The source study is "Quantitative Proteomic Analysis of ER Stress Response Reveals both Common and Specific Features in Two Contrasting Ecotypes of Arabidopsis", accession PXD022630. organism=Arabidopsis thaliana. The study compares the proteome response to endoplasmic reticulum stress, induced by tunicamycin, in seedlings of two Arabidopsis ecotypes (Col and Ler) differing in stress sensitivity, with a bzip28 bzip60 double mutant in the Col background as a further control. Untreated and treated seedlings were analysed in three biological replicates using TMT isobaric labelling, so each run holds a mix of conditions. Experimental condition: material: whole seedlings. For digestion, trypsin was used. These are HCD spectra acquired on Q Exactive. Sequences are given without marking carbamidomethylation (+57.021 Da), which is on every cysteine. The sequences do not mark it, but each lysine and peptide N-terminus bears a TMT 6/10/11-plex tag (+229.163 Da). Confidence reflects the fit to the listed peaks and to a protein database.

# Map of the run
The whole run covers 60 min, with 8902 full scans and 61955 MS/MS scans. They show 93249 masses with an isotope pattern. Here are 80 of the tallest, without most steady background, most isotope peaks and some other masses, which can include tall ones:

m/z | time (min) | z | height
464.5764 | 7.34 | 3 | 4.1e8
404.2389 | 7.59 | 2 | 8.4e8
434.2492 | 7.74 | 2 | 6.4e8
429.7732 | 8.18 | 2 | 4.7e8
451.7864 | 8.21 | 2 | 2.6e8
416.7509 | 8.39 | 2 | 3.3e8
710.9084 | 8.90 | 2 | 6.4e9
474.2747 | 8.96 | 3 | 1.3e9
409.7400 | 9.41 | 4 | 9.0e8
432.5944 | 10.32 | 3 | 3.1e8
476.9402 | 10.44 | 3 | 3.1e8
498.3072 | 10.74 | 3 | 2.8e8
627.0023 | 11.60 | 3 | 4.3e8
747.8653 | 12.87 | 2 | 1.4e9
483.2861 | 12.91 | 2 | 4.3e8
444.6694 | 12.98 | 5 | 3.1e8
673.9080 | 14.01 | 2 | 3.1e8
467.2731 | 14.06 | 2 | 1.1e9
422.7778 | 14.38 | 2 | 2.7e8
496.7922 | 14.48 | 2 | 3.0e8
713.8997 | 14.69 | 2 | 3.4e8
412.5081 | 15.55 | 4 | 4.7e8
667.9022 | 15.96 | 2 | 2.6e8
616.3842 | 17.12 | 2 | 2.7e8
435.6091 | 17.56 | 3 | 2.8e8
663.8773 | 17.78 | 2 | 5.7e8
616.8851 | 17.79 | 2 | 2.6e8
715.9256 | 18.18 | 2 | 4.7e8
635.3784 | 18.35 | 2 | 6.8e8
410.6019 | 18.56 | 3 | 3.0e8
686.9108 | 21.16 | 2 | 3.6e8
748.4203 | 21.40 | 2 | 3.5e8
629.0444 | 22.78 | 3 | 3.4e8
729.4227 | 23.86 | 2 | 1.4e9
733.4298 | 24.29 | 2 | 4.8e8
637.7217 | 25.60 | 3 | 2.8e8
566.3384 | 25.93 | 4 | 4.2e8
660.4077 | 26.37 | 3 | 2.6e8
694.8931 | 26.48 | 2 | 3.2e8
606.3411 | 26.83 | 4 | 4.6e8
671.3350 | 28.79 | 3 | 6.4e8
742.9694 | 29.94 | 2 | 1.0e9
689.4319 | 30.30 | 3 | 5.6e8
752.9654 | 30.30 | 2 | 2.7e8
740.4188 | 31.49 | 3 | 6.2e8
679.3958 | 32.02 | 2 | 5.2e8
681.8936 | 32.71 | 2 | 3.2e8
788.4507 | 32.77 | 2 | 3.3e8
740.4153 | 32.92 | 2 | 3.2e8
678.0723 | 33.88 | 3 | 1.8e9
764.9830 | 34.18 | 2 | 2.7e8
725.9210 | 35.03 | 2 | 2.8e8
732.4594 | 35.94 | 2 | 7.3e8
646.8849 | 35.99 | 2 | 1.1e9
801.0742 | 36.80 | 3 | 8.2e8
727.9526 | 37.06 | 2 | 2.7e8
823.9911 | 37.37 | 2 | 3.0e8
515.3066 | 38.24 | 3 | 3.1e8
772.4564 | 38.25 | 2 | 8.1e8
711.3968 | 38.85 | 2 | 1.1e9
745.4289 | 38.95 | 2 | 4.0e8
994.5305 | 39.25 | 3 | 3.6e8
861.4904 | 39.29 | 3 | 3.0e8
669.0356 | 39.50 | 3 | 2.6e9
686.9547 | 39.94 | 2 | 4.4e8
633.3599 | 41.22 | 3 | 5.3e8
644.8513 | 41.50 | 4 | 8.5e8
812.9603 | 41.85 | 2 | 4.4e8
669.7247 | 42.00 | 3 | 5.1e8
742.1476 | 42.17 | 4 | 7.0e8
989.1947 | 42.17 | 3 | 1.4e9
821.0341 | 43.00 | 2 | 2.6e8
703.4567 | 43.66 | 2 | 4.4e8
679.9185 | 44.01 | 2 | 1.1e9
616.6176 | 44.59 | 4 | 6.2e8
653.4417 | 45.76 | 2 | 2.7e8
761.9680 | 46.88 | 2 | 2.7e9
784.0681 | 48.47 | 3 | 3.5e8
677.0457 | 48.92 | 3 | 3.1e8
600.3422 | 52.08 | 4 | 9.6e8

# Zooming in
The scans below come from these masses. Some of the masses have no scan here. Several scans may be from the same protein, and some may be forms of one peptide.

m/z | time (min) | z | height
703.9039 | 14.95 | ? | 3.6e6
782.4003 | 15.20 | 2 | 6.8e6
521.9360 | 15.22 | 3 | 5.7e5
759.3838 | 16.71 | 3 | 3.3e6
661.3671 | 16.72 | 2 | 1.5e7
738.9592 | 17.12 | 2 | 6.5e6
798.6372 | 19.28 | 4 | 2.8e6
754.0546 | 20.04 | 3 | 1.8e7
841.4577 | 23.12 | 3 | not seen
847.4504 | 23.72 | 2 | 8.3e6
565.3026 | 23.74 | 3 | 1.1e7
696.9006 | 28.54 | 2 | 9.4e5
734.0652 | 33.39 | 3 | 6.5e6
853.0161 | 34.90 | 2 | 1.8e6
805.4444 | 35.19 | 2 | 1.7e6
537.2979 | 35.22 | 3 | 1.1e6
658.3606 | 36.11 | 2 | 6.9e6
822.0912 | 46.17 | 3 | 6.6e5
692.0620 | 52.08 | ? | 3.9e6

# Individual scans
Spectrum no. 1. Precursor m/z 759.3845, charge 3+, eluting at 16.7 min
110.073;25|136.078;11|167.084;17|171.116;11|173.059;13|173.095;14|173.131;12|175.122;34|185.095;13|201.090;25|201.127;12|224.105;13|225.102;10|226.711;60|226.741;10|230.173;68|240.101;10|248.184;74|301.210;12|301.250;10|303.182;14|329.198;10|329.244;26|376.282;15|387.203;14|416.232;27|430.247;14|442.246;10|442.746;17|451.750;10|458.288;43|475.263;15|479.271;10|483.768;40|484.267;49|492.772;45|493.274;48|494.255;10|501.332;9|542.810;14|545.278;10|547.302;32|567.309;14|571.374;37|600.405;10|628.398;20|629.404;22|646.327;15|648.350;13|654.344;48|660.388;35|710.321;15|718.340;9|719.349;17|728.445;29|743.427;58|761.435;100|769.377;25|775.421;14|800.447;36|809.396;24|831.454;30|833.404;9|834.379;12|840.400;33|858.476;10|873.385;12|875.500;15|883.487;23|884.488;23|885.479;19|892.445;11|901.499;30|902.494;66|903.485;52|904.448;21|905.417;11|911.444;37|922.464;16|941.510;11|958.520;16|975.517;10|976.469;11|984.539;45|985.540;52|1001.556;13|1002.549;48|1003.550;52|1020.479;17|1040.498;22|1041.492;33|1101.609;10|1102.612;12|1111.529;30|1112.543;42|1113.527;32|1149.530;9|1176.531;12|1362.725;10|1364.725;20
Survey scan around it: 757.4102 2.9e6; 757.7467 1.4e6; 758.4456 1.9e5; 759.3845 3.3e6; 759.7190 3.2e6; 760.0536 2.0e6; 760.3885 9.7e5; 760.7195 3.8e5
Fragment ions: [(175.122, "y1"), (718.340, "y6"), (329.244, "b1"), (458.288, "b2"), (571.374, "b3"), (628.398, "b4"), (743.427, "b5"), (800.447, "b6"), (901.499, "b7"), (1002.549, "b8"), (1101.609, "b9"), (329.198, "y3-CH4SO"), (430.247, "y4-CH4SO"), (567.309, "y5-CH4SO"), (654.344, "y6-CH4SO"), (769.377, "y7-CH4SO"), (840.400, "y8-CH4SO"), (911.444, "y9-CH4SO"), (1040.498, "y10-CH4SO"), (1111.529, "y11-CH4SO"), (883.487, "b7-H2O"), (984.539, "b8-H2O"), (301.250, "a1"), (600.405, "a4"), (110.073, "imm(H)"), (230.173, "tag ion"), (884.488, "b7-H2O M+1"), (885.479, "b7-H2O M+2"), (985.540, "b8-H2O M+1"), (1003.550, "b8 M+1"), (1102.612, "b9 M+1"), (1112.543, "y11-CH4SO M+1")]
Suggested sequence: VELGDGTTVAEAADSHTM(ox)AR
Estimated confidence: 0.99
Source protein: Pyrophosphate--fructose 6-phosphate 1-phosphotransferase subunit alpha 1 (PFP-ALPHA1, Q9SYP2)

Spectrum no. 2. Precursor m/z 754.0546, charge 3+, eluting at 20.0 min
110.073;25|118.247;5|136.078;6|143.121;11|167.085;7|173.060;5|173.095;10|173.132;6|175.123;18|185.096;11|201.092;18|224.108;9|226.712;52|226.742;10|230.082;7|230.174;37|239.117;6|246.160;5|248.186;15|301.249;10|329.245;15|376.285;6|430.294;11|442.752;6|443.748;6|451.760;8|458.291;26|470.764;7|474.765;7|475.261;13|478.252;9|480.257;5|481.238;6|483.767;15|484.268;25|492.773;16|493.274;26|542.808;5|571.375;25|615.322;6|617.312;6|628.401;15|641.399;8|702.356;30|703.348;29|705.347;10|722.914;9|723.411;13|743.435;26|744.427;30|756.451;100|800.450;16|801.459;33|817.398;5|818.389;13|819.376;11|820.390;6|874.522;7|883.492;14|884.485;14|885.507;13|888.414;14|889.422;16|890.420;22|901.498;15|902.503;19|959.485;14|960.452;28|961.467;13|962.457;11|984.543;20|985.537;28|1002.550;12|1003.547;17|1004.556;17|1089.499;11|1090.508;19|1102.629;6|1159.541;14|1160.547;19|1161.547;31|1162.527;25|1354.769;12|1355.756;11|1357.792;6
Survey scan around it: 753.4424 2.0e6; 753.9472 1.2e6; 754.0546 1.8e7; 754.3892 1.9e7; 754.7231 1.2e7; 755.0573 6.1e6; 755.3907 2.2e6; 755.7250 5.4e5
Relative to scan 1, this peptide measures about 15.99 Da lighter. Shared peaks include that scan's b2, b3, b4, b5, b6, b7, b8 and y1. Moved by the same mass: that scan's y6 to 702.356.
Fragment ions: [(175.123, "y1"), (246.160, "y2"), (478.252, "y4"), (615.322, "y5"), (702.356, "y6"), (888.414, "y8"), (1159.541, "y11"), (329.245, "b1"), (458.291, "b2"), (571.375, "b3"), (628.401, "b4"), (743.435, "b5"), (800.450, "b6"), (901.498, "b7"), (1002.550, "b8"), (883.492, "b7-H2O"), (984.543, "b8-H2O"), (301.249, "a1"), (430.294, "a2"), (230.082, "int(GDG)"), (110.073, "imm(H)"), (230.174, "tag ion"), (884.485, "b7-H2O M+1"), (889.422, "y8 M+1"), (1160.547, "y11 M+1")]
Suggested sequence: VELGDGTTVAEAADSHTMAR
Estimated confidence: 0.99
Source protein: Pyrophosphate--fructose 6-phosphate 1-phosphotransferase subunit alpha 1 (PFP-ALPHA1, Q9SYP2)

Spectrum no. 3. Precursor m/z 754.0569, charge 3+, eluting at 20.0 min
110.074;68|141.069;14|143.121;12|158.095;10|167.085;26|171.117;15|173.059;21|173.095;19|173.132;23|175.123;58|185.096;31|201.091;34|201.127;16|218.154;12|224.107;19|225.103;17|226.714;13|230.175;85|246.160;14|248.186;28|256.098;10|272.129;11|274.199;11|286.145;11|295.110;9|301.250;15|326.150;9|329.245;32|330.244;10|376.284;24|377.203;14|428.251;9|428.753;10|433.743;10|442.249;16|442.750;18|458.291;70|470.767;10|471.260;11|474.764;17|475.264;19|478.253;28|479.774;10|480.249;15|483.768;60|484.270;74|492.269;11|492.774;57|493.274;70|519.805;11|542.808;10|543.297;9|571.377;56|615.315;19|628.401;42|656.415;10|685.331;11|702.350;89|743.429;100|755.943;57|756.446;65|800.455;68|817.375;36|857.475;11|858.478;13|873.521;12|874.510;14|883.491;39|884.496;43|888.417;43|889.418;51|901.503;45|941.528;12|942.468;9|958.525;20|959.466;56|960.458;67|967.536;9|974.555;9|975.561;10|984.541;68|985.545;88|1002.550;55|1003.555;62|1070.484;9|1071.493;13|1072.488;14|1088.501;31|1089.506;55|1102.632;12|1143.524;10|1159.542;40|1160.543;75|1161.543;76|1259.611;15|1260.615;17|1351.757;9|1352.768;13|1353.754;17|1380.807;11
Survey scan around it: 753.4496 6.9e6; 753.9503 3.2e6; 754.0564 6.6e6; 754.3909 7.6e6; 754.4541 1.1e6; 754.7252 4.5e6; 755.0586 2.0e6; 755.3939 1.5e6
Same precursor as scan 2 and at about the same time. Shared peaks include scan 2's b8, y1, y2, y4, y5, y6, y8 and y11.
Fragment ions: [(175.123, "y1"), (246.160, "y2"), (377.203, "y3"), (478.253, "y4"), (615.315, "y5"), (702.350, "y6"), (817.375, "y7"), (888.417, "y8"), (1088.501, "y10"), (1159.542, "y11"), (329.245, "b1"), (458.291, "b2"), (571.377, "b3"), (628.401, "b4"), (743.429, "b5"), (800.455, "b6"), (901.503, "b7"), (1002.550, "b8"), (158.095, "y1-NH3"), (1070.484, "y10-H2O"), (883.491, "b7-H2O"), (984.541, "b8-H2O"), (301.250, "a1"), (974.555, "a8"), (272.129, "int(AEA)"), (286.145, "int(LGD)"), (326.150, "int(SHT)"), (110.074, "imm(H)"), (230.175, "tag ion"), (330.244, "b1 M+1"), (884.496, "b7-H2O M+1"), (975.561, "a8 M+1"), (1003.555, "b8 M+1")]
Suggested sequence: VELGDGTTVAEAADSHTMAR
Estimated confidence: 0.99
Source protein: Pyrophosphate--fructose 6-phosphate 1-phosphotransferase subunit alpha 1 (PFP-ALPHA1, Q9SYP2)

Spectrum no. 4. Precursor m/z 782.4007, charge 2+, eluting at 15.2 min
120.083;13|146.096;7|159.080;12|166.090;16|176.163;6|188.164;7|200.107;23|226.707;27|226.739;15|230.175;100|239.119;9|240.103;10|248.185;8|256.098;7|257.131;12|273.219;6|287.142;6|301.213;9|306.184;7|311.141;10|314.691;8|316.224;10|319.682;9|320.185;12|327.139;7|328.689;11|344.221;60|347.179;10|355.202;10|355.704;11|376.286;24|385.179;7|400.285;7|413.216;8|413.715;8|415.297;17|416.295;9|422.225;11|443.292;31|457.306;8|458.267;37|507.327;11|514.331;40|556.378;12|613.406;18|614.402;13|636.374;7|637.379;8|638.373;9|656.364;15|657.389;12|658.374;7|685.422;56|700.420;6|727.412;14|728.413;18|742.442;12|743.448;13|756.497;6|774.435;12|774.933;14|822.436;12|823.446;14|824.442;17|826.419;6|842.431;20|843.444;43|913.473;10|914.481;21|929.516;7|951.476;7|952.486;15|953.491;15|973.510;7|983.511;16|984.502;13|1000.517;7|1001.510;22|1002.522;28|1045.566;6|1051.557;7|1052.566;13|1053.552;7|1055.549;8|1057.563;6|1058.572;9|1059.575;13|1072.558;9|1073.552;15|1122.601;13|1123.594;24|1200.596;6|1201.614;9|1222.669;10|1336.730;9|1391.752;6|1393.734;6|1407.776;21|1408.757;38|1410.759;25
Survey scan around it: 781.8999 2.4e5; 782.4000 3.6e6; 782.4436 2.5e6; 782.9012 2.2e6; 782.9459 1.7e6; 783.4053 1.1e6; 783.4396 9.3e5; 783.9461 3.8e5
Fragment ions: [(166.090, "y1"), (344.221, "b1"), (458.267, "b2"), (656.364, "b4"), (727.412, "b5"), (842.431, "b6"), (913.473, "b7"), (1000.517, "b8"), (347.179, "y3-H2O"), (638.373, "b4-H2O"), (824.442, "b6-H2O"), (983.511, "b8-NH3"), (1053.552, "b9-H2O"), (316.224, "a1"), (120.083, "imm(F)"), (230.175, "tag ion"), (984.502, "b8-NH3 M+1")]
Suggested sequence: NNPTADASAQQAF
Estimated confidence: 0.99
Source protein: GDSL esterase/lipase 22 (GLL22, Q1H583)

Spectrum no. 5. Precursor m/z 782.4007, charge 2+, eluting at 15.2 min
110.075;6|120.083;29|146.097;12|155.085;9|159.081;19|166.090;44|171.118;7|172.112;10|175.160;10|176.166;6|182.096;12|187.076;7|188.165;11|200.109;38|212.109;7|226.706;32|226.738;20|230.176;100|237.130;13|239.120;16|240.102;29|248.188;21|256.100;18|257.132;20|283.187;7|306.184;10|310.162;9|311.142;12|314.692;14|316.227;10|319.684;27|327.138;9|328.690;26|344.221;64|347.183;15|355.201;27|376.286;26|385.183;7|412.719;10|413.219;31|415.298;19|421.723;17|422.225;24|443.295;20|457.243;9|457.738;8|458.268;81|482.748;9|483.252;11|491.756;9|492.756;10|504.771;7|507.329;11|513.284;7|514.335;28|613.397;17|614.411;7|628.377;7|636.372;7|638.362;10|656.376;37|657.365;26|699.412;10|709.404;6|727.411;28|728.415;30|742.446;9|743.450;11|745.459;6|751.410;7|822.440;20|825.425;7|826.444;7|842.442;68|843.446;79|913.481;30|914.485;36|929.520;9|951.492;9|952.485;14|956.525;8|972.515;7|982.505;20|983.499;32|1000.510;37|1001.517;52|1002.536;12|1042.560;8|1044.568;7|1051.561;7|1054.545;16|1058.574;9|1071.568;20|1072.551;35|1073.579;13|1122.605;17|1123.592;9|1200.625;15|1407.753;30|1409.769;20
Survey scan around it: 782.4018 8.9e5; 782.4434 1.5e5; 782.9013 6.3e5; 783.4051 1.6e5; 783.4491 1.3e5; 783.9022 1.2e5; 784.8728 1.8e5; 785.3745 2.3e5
Same precursor as scan 4 and at about the same time. Recurring here: scan 4's b1, b2, b4, b5, b6, b7, b8 and y1.
Fragment ions: [(166.090, "y1"), (237.130, "y2"), (344.221, "b1"), (458.268, "b2"), (656.376, "b4"), (727.411, "b5"), (842.442, "b6"), (913.481, "b7"), (1000.510, "b8"), (1071.568, "b9"), (347.183, "y3-H2O"), (638.362, "b4-H2O"), (709.404, "b5-H2O"), (825.425, "b6-NH3"), (982.505, "b8-H2O"), (983.499, "b8-NH3"), (316.227, "a1"), (628.377, "a4"), (699.412, "a5"), (972.515, "a8"), (385.183, "int(PTAD)"), (120.083, "imm(F)"), (230.176, "tag ion")]
Suggested sequence: NNPTADASAQQAF
Estimated confidence: 0.99
Source protein: GDSL esterase/lipase 22 (GLL22, Q1H583)

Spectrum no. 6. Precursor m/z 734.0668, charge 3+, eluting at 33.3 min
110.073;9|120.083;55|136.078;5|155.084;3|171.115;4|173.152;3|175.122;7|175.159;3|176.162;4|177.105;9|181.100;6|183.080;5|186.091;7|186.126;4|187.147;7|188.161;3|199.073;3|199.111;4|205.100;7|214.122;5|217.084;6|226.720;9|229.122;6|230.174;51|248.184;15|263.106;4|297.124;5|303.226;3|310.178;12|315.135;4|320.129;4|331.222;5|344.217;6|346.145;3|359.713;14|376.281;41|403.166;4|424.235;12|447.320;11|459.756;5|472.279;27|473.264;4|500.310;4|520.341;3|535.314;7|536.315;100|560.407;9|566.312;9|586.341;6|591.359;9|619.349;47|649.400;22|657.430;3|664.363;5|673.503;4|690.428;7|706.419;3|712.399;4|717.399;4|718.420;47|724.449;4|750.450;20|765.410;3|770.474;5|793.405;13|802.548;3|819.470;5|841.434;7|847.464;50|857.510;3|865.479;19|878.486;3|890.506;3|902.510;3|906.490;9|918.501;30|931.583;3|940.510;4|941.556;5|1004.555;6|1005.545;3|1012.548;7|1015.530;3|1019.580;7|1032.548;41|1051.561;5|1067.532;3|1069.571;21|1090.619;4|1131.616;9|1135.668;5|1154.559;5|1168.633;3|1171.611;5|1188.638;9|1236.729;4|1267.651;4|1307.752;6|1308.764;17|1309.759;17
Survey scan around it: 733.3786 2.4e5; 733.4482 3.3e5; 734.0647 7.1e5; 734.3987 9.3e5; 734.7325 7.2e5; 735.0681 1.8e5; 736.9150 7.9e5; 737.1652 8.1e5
Fragment ions: [(376.281, "y1"), (536.315, "y2"), (649.400, "y3"), (750.450, "y4"), (865.479, "y5"), (1012.548, "y6"), (1069.571, "y7"), (1168.633, "y8"), (344.217, "b1"), (472.279, "b2"), (619.349, "b3"), (718.420, "b4"), (847.464, "b5"), (918.501, "b6"), (1032.548, "b7"), (1131.616, "b8"), (1188.638, "b9"), (424.235, "y5-H2O^2"), (1051.561, "y7-H2O"), (1171.611, "b9-NH3"), (591.359, "a3"), (690.428, "a4"), (819.470, "a5"), (890.506, "a6"), (1004.555, "a7"), (177.105, "int(GF-CO)"), (186.091, "int(AN)"), (186.126, "int(NV-CO)"), (199.073, "int(DT-H2O)"), (205.100, "int(GF)"), (214.122, "int(NV)"), (217.084, "int(DT)"), (229.122, "int(VE)"), (263.106, "int(FD)"), (297.124, "int(EAN-H2O)"), (315.135, "int(EAN)"), (320.129, "int(GFD)"), (120.083, "imm(F)"), (230.174, "tag ion"), (1005.545, "a7 M+1")]
Suggested sequence: NQFVEANVGFDTICK
Estimated confidence: 0.99
Source protein: Pyrophosphate--fructose 6-phosphate 1-phosphotransferase subunit alpha 1 (PFP-ALPHA1, Q9SYP2)
Another precursor seems to contribute: TGFEEILAK/2 at m/z 733.45, with y2 447.320, b3 535.314, y3 560.407, b4 664.363, b5 793.405, b6 906.490, y6 931.583, b7 1019.580, b8 1090.619, y8 1135.668

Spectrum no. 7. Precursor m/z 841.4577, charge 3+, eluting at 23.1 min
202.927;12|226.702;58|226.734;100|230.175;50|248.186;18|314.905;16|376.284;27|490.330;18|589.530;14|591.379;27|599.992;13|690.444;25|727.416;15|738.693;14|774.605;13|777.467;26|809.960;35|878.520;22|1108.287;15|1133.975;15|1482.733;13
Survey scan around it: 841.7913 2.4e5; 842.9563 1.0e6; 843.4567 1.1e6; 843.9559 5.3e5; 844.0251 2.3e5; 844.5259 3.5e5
Fragment ions: [(376.284, "y1"), (490.330, "y2"), (591.379, "y3"), (690.444, "y4"), (777.467, "y5"), (878.520, "y6"), (727.416, "b5"), (230.175, "tag ion")]
Suggested sequence: NNPTADASAQQAFVTSVTNK
Estimated confidence: 0.90
Source protein: GDSL esterase/lipase 22 (GLL22, Q1H583)

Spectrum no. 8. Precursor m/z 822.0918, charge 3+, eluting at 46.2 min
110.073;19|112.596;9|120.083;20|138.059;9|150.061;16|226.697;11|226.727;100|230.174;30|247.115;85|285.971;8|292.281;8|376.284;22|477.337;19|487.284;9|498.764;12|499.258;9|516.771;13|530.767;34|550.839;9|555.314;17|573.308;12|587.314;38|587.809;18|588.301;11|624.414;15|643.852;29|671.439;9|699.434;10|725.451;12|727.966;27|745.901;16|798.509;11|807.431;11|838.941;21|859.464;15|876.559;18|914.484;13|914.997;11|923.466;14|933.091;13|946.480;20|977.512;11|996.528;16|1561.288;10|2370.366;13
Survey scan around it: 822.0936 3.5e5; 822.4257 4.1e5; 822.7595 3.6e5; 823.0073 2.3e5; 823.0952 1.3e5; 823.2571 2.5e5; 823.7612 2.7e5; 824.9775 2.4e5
Fragment ions: [(150.061, "y1"), (247.115, "y2"), (923.466, "b6"), (530.767, "b7^2"), (587.314, "b8^2"), (643.852, "b9^2"), (745.901, "b11^2"), (838.941, "b13^2"), (946.480, "b15^2"), (859.464, "b6-CH4SO"), (996.528, "b7-CH4SO"), (110.073, "imm(H)"), (120.083, "imm(F)"), (230.174, "tag ion"), (587.809, "b8^2 M+1"), (588.301, "b8^2 M+2")]
Suggested sequence: AQEM(ox)FAHLLFGADTNVVQPM
Estimated confidence: 0.90
Source protein: GDSL esterase/lipase 22 (GLL22, Q1H583)

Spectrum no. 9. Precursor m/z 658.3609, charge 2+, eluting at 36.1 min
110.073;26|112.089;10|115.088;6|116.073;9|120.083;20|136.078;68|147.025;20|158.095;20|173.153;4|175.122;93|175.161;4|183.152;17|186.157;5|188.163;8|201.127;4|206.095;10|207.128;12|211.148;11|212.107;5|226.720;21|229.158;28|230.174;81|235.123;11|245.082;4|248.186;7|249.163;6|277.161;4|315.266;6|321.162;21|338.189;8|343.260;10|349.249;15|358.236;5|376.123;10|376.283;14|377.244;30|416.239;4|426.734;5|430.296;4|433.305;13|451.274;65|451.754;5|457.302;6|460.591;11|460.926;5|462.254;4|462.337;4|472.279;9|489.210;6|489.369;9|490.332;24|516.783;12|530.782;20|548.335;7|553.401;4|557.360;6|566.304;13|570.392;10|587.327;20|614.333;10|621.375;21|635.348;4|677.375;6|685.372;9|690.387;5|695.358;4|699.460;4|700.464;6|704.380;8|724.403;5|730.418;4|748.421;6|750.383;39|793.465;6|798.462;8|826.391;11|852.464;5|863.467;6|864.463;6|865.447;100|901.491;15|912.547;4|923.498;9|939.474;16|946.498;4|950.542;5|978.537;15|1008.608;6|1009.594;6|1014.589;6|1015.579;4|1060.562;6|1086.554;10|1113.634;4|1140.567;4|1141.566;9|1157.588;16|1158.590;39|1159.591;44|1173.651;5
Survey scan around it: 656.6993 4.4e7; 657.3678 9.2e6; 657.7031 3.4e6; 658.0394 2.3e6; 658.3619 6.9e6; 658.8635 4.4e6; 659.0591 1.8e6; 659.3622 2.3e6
Fragment ions: [(175.122, "y1"), (338.189, "y2"), (451.274, "y3"), (566.304, "y4"), (826.391, "y6"), (939.474, "y7"), (377.244, "b1"), (490.332, "b2"), (621.375, "b3"), (865.447, "b5"), (978.537, "b6"), (158.095, "y1-NH3"), (321.162, "y2-NH3"), (349.249, "a1"), (462.337, "a2"), (950.542, "a6"), (245.082, "int(ED)"), (249.163, "int(LY-CO)"), (277.161, "int(LY)"), (376.123, "int(MED)"), (489.210, "int(LMED)"), (112.089, "imm(R-NH3)"), (120.083, "imm(F)"), (136.078, "imm(Y)"), (230.174, "tag ion")]
Suggested sequence: FLMEDLYR
Estimated confidence: 0.99
Source protein: Pyrophosphate--fructose 6-phosphate 1-phosphotransferase subunit alpha 1 (PFP-ALPHA1, Q9SYP2)

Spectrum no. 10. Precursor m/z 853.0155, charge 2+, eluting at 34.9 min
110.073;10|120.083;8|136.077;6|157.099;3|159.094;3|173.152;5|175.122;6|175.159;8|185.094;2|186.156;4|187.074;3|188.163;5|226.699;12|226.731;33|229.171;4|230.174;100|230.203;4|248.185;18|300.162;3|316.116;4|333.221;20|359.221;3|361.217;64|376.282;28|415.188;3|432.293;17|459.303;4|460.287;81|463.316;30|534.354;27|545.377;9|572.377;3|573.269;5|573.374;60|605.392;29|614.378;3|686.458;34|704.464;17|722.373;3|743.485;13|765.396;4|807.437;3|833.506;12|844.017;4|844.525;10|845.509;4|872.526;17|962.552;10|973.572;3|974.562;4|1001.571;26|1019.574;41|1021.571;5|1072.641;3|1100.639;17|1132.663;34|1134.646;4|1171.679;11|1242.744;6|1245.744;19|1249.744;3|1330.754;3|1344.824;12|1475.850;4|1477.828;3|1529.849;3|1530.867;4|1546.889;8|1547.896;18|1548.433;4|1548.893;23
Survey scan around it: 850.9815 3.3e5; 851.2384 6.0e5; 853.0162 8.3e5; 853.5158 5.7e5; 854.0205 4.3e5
Fragment ions: [(376.282, "y1"), (463.316, "y2"), (534.354, "y3"), (605.392, "y4"), (704.464, "y5"), (833.506, "y6"), (962.552, "y7"), (1019.574, "y8"), (1132.663, "y9"), (1245.744, "y10"), (1344.824, "y11"), (361.217, "b1"), (460.287, "b2"), (573.374, "b3"), (686.458, "b4"), (743.485, "b5"), (872.526, "b6"), (1001.571, "b7"), (1100.639, "b8"), (1171.679, "b9"), (333.221, "a1"), (432.293, "a2"), (545.377, "a3"), (844.525, "a6"), (973.572, "a7"), (1072.641, "a8"), (844.017, "p-H2O^2"), (187.074, "int(GE)"), (300.162, "int(LGE)"), (316.116, "int(GEE)"), (415.188, "int(GEEV)"), (230.174, "tag ion"), (974.562, "a7 M+1")]
Suggested sequence: MVILGEEVAASK
Estimated confidence: 0.99
Source protein: Pyrophosphate--fructose 6-phosphate 1-phosphotransferase subunit alpha 1 (PFP-ALPHA1, Q9SYP2)

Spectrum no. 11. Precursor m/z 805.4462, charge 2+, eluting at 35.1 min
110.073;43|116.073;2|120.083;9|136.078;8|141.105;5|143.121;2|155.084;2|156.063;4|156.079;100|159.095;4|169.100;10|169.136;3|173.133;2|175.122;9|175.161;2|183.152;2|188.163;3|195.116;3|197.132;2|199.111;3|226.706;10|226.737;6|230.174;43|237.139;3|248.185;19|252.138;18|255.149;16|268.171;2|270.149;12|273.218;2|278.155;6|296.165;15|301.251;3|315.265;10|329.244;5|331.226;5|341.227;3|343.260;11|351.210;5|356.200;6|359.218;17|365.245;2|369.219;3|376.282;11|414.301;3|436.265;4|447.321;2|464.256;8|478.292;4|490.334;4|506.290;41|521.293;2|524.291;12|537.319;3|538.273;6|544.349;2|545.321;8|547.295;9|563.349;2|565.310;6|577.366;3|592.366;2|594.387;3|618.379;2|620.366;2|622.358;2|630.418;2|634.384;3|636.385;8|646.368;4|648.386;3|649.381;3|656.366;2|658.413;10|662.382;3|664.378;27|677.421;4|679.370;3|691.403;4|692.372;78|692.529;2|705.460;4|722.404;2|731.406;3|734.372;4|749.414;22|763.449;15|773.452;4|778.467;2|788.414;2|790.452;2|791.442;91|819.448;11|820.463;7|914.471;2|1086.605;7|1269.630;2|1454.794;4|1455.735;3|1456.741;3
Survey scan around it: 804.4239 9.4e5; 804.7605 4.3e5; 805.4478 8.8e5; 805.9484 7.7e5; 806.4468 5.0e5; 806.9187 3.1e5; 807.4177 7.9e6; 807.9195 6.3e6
Fragment ions: [(156.079, "y1"), (255.149, "y2"), (356.200, "y3"), (524.291, "y5"), (819.448, "y8"), (359.218, "b1"), (506.290, "b2"), (692.372, "b3"), (791.442, "b4"), (1086.605, "b7"), (237.139, "y2-H2O"), (331.226, "a1"), (478.292, "a2"), (664.378, "a3"), (763.449, "a4"), (141.105, "int(PA-CO)"), (169.100, "int(PA)"), (169.136, "int(VP-CO)"), (195.116, "int(PP)"), (197.132, "int(VP)"), (199.111, "int(PT)"), (252.138, "int(TPA-H2O)"), (270.149, "int(TPA)"), (278.155, "int(PPT-H2O)"), (296.165, "int(PPT)"), (369.219, "int(PATV)"), (464.256, "int(PPTPA)"), (565.310, "int(PPTPAT)"), (110.073, "imm(H)"), (120.083, "imm(F)"), (159.095, "imm(W)"), (230.174, "tag ion"), (820.463, "y8 M+1")]
Suggested sequence: EFWVPPTPATVH
Estimated confidence: 0.99
Source protein: GDSL esterase/lipase 22 (GLL22, Q1H583)

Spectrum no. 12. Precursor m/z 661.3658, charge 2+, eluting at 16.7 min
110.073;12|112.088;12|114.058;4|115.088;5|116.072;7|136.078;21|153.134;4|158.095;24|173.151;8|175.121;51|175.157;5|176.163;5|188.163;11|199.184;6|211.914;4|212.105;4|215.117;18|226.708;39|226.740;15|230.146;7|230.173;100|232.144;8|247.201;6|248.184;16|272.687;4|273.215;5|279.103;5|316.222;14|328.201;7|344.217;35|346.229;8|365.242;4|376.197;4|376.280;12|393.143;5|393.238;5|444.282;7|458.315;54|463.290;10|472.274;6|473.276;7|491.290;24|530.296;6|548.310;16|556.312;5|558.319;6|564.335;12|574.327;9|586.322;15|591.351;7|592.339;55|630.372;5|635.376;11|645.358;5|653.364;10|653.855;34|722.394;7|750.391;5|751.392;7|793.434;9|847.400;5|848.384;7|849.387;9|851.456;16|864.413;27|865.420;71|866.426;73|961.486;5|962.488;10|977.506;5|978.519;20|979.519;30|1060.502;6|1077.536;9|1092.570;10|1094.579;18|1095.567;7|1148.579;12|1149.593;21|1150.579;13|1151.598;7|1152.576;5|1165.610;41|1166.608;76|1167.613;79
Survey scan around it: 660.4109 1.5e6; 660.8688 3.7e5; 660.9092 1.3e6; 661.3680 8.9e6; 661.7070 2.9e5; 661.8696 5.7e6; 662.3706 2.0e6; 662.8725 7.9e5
Fragment ions: [(175.121, "y1"), (232.144, "y2"), (458.315, "y4"), (793.434, "y7"), (978.519, "y9"), (344.217, "b1"), (472.274, "b2"), (586.322, "b4"), (864.413, "b6"), (977.506, "b7"), (158.095, "y1-NH3"), (215.117, "y2-NH3"), (328.201, "y3-NH3"), (556.312, "y5-NH3"), (961.486, "y9-NH3"), (847.400, "b6-NH3"), (316.222, "a1"), (444.282, "a2"), (558.319, "a4"), (393.143, "int(GGYD)"), (112.088, "imm(R-NH3)"), (136.078, "imm(Y)"), (230.173, "tag ion")]
Suggested sequence: NQGGYDLLGR
Estimated confidence: 0.99
Source protein: Pyrophosphate--fructose 6-phosphate 1-phosphotransferase subunit alpha 1 (PFP-ALPHA1, Q9SYP2)

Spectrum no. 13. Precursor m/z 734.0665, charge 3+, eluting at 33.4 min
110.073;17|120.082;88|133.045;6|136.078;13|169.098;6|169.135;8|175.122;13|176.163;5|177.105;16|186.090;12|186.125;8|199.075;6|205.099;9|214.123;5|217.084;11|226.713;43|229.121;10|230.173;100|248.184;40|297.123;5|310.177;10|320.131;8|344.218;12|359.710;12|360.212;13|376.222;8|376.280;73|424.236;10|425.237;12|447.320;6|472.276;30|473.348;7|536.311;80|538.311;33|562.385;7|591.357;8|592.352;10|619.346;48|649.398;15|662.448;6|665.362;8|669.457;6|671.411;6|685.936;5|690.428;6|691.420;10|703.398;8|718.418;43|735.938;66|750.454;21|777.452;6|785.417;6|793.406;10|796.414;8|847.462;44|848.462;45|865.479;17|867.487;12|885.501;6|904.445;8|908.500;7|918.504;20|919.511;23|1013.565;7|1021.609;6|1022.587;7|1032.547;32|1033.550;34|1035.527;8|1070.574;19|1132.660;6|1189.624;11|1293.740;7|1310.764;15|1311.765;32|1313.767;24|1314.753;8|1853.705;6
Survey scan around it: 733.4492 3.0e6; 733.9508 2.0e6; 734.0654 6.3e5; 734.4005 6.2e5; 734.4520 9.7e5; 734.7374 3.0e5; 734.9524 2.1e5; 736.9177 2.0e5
The same precursor as scan 6 and at about the same time. The peaks in common include that scan's b5, b6, b7, y1, y2, y3, y4 and y5.
Fragment ions: [(376.280, "y1"), (536.311, "y2"), (649.398, "y3"), (750.454, "y4"), (865.479, "y5"), (344.218, "b1"), (472.276, "b2"), (619.346, "b3"), (718.418, "b4"), (847.462, "b5"), (918.504, "b6"), (1032.547, "b7"), (848.462, "y5-NH3"), (424.236, "y5-H2O^2"), (591.357, "a3"), (690.428, "a4"), (177.105, "int(GF-CO)"), (186.090, "int(AN)"), (186.125, "int(NV-CO)"), (199.075, "int(DT-H2O)"), (205.099, "int(GF)"), (214.123, "int(NV)"), (217.084, "int(DT)"), (229.121, "int(VE)"), (320.131, "int(GFD)"), (120.082, "imm(F)"), (133.045, "imm(C(cam))"), (230.173, "tag ion"), (919.511, "b6 M+1"), (1033.550, "b7 M+1")]
Suggested sequence: NQFVEANVGFDTICK
Estimated confidence: 0.99
Source protein: Pyrophosphate--fructose 6-phosphate 1-phosphotransferase subunit alpha 1 (PFP-ALPHA1, Q9SYP2)

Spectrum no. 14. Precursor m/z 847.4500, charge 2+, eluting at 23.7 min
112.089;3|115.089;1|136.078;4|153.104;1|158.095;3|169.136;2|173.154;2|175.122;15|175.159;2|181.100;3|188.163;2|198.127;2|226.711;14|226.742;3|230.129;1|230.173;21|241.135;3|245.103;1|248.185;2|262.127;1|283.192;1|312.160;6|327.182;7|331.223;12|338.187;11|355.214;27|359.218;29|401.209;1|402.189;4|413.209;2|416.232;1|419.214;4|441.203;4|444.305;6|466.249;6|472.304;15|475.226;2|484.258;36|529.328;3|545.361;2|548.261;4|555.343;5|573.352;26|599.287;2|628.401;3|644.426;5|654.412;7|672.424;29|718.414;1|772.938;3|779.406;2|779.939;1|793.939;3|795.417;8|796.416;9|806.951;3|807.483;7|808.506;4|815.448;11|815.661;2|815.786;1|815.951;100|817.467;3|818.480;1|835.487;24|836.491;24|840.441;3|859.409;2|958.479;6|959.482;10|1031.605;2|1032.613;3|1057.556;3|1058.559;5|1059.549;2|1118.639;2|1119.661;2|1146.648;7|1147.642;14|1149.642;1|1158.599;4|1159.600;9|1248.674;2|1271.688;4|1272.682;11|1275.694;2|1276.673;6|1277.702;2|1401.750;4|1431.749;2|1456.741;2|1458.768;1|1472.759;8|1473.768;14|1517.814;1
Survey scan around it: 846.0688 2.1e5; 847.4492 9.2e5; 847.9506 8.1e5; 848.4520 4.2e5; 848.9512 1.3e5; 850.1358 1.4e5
Fragment ions: [(175.122, "y1"), (419.214, "y3"), (548.261, "y4"), (859.409, "y7"), (359.218, "b1"), (472.304, "b2"), (573.352, "b3"), (672.424, "b4"), (835.487, "b5"), (1031.605, "b7"), (1146.648, "b8"), (1275.694, "b9"), (158.095, "y1-NH3"), (355.214, "y3-CH4SO"), (401.209, "y3-H2O"), (402.189, "y3-NH3"), (484.258, "y4-CH4SO"), (599.287, "y5-CH4SO"), (795.417, "y7-CH4SO"), (958.479, "y8-CH4SO"), (1057.556, "y9-CH4SO"), (1158.599, "y10-CH4SO"), (1271.688, "y11-CH4SO"), (555.343, "b3-H2O"), (654.412, "b4-H2O"), (331.223, "a1"), (444.305, "a2"), (545.361, "a3"), (644.426, "a4"), (807.483, "a5"), (1118.639, "a8"), (815.448, "p-CH4SO^2"), (312.160, "int(PVD)"), (441.203, "int(PVDE)"), (475.226, "int(YPVD)"), (112.089, "imm(R-NH3)"), (136.078, "imm(Y)"), (230.173, "tag ion"), (836.491, "b5 M+1"), (1119.661, "a8 M+1")]
Suggested sequence: ELTVYPVDEPM(ox)R
Estimated confidence: 0.99
Source protein: GDSL esterase/lipase 22 (GLL22, Q1H583)

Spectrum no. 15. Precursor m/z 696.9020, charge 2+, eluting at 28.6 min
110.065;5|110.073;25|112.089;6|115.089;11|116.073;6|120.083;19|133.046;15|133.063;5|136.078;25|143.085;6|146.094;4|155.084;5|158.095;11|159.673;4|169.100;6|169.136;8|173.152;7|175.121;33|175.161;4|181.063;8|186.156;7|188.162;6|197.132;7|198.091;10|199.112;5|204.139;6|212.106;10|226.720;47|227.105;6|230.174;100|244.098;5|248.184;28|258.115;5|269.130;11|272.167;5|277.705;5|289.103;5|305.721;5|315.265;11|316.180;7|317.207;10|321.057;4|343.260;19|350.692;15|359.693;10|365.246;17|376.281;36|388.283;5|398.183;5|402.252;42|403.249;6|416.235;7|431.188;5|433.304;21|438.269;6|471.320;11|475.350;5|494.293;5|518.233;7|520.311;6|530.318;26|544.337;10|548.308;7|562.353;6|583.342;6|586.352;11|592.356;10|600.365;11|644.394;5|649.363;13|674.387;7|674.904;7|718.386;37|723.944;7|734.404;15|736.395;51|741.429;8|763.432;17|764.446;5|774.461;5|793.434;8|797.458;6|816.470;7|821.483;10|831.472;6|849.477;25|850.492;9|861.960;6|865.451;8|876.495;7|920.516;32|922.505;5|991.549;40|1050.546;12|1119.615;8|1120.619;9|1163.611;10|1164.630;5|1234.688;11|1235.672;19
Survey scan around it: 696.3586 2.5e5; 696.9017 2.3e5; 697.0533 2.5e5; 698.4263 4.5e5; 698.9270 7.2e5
Fragment ions: [(175.121, "y1"), (402.252, "y3"), (793.434, "y6"), (1050.546, "y8"), (343.260, "b1"), (471.320, "b2"), (600.365, "b3"), (763.432, "b4"), (991.549, "b6"), (1119.615, "b7"), (158.095, "y1-NH3"), (583.342, "b3-NH3"), (315.265, "a1"), (112.089, "imm(R-NH3)"), (136.078, "imm(Y)"), (230.174, "tag ion"), (403.249, "y3 M+1"), (764.446, "b4 M+1"), (1120.619, "b7 M+1")]
Suggested sequence: LQEYLDQVR
Estimated confidence: 0.99
Source protein: Pyrophosphate--fructose 6-phosphate 1-phosphotransferase subunit alpha 1 (PFP-ALPHA1, Q9SYP2) (or a close relative)

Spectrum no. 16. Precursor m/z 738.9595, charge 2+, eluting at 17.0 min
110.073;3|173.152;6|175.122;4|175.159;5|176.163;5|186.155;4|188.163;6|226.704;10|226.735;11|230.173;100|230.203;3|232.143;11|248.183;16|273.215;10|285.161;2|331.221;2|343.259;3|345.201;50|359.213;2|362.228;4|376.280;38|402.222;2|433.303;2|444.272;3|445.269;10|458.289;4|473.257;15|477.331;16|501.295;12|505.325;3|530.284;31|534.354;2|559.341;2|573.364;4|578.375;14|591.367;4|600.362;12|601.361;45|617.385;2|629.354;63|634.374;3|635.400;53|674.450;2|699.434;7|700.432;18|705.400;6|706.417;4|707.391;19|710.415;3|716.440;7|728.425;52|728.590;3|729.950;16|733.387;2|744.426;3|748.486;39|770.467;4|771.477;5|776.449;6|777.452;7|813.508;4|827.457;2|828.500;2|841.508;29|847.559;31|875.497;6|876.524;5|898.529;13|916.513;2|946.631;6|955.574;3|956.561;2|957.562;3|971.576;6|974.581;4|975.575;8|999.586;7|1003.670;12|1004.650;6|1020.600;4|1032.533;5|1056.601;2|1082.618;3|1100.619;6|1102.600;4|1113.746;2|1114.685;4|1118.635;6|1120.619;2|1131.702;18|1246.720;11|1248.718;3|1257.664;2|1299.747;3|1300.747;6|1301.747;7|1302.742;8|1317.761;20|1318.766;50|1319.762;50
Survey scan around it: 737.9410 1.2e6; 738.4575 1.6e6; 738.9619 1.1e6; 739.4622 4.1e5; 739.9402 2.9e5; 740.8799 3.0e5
Fragment ions: [(376.280, "y1"), (477.331, "y2"), (578.375, "y3"), (635.400, "y4"), (748.486, "y5"), (847.559, "y6"), (946.631, "y7"), (1131.702, "y9"), (345.201, "b1"), (473.257, "b2"), (530.284, "b3"), (629.354, "b4"), (728.425, "b5"), (841.508, "b6"), (898.529, "b7"), (999.586, "b8"), (1100.619, "b9"), (617.385, "y4-H2O"), (1114.685, "y9-NH3"), (710.415, "b5-H2O"), (1082.618, "b9-H2O"), (445.269, "a2"), (601.361, "a4"), (700.432, "a5"), (813.508, "a6"), (971.576, "a8"), (729.950, "p-NH3^2"), (285.161, "int(QGV)"), (230.173, "tag ion")]
Suggested sequence: DQGVVLGTTK at M+1
Estimated confidence: 0.99
Source protein: Large ribosomal subunit protein eL28y (RPL28C, Q9M0E2)

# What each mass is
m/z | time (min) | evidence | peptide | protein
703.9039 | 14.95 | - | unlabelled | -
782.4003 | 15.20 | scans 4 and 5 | NNPTADASAQQAF | GLL22
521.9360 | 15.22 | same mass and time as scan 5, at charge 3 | NNPTADASAQQAF | GLL22
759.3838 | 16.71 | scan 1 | VELGDGTTVAEAADSHTM(ox)AR | PFP-ALPHA1
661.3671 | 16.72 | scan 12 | NQGGYDLLGR | PFP-ALPHA1
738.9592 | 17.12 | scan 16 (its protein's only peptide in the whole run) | DQGVVLGTTK at M+1 | RPL28C (rests on one peptide)
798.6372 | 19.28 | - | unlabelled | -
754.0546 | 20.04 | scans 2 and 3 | VELGDGTTVAEAADSHTMAR | PFP-ALPHA1
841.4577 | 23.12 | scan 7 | NNPTADASAQQAFVTSVTNK | GLL22
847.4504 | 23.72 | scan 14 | ELTVYPVDEPM(ox)R | GLL22
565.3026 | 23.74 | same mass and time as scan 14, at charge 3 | ELTVYPVDEPM(ox)R | GLL22
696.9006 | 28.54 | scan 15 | LQEYLDQVR | PFP-ALPHA1 (or a close relative)
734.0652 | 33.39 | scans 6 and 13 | NQFVEANVGFDTICK | PFP-ALPHA1
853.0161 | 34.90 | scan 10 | MVILGEEVAASK | PFP-ALPHA1
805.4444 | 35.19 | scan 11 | EFWVPPTPATVH | GLL22
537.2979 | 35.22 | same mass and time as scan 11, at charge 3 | EFWVPPTPATVH | GLL22
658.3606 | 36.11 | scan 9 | FLMEDLYR | PFP-ALPHA1
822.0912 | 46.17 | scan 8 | AQEM(ox)FAHLLFGADTNVVQPM | GLL22
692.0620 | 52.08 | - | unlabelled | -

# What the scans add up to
- Scans 1, 2, 3, 6, 9, 10, 12, 13 and 15: 6 peptides of Pyrophosphate--fructose 6-phosphate 1-phosphotransferase subunit alpha 1 (PFP-ALPHA1, Q9SYP2). These scans cover residues 36-55, 149-158, 225-239, 284-295, 531-538 and 571-579 of its 614 residues. 1 of the peptides could also come from a close relative.
- Scans 4, 5, 7, 8, 11 and 14: 5 peptides of GDSL esterase/lipase 22 (GLL22, Q1H583). These scans cover residues 169-188, 330-349 and 353-376 of its 391 residues.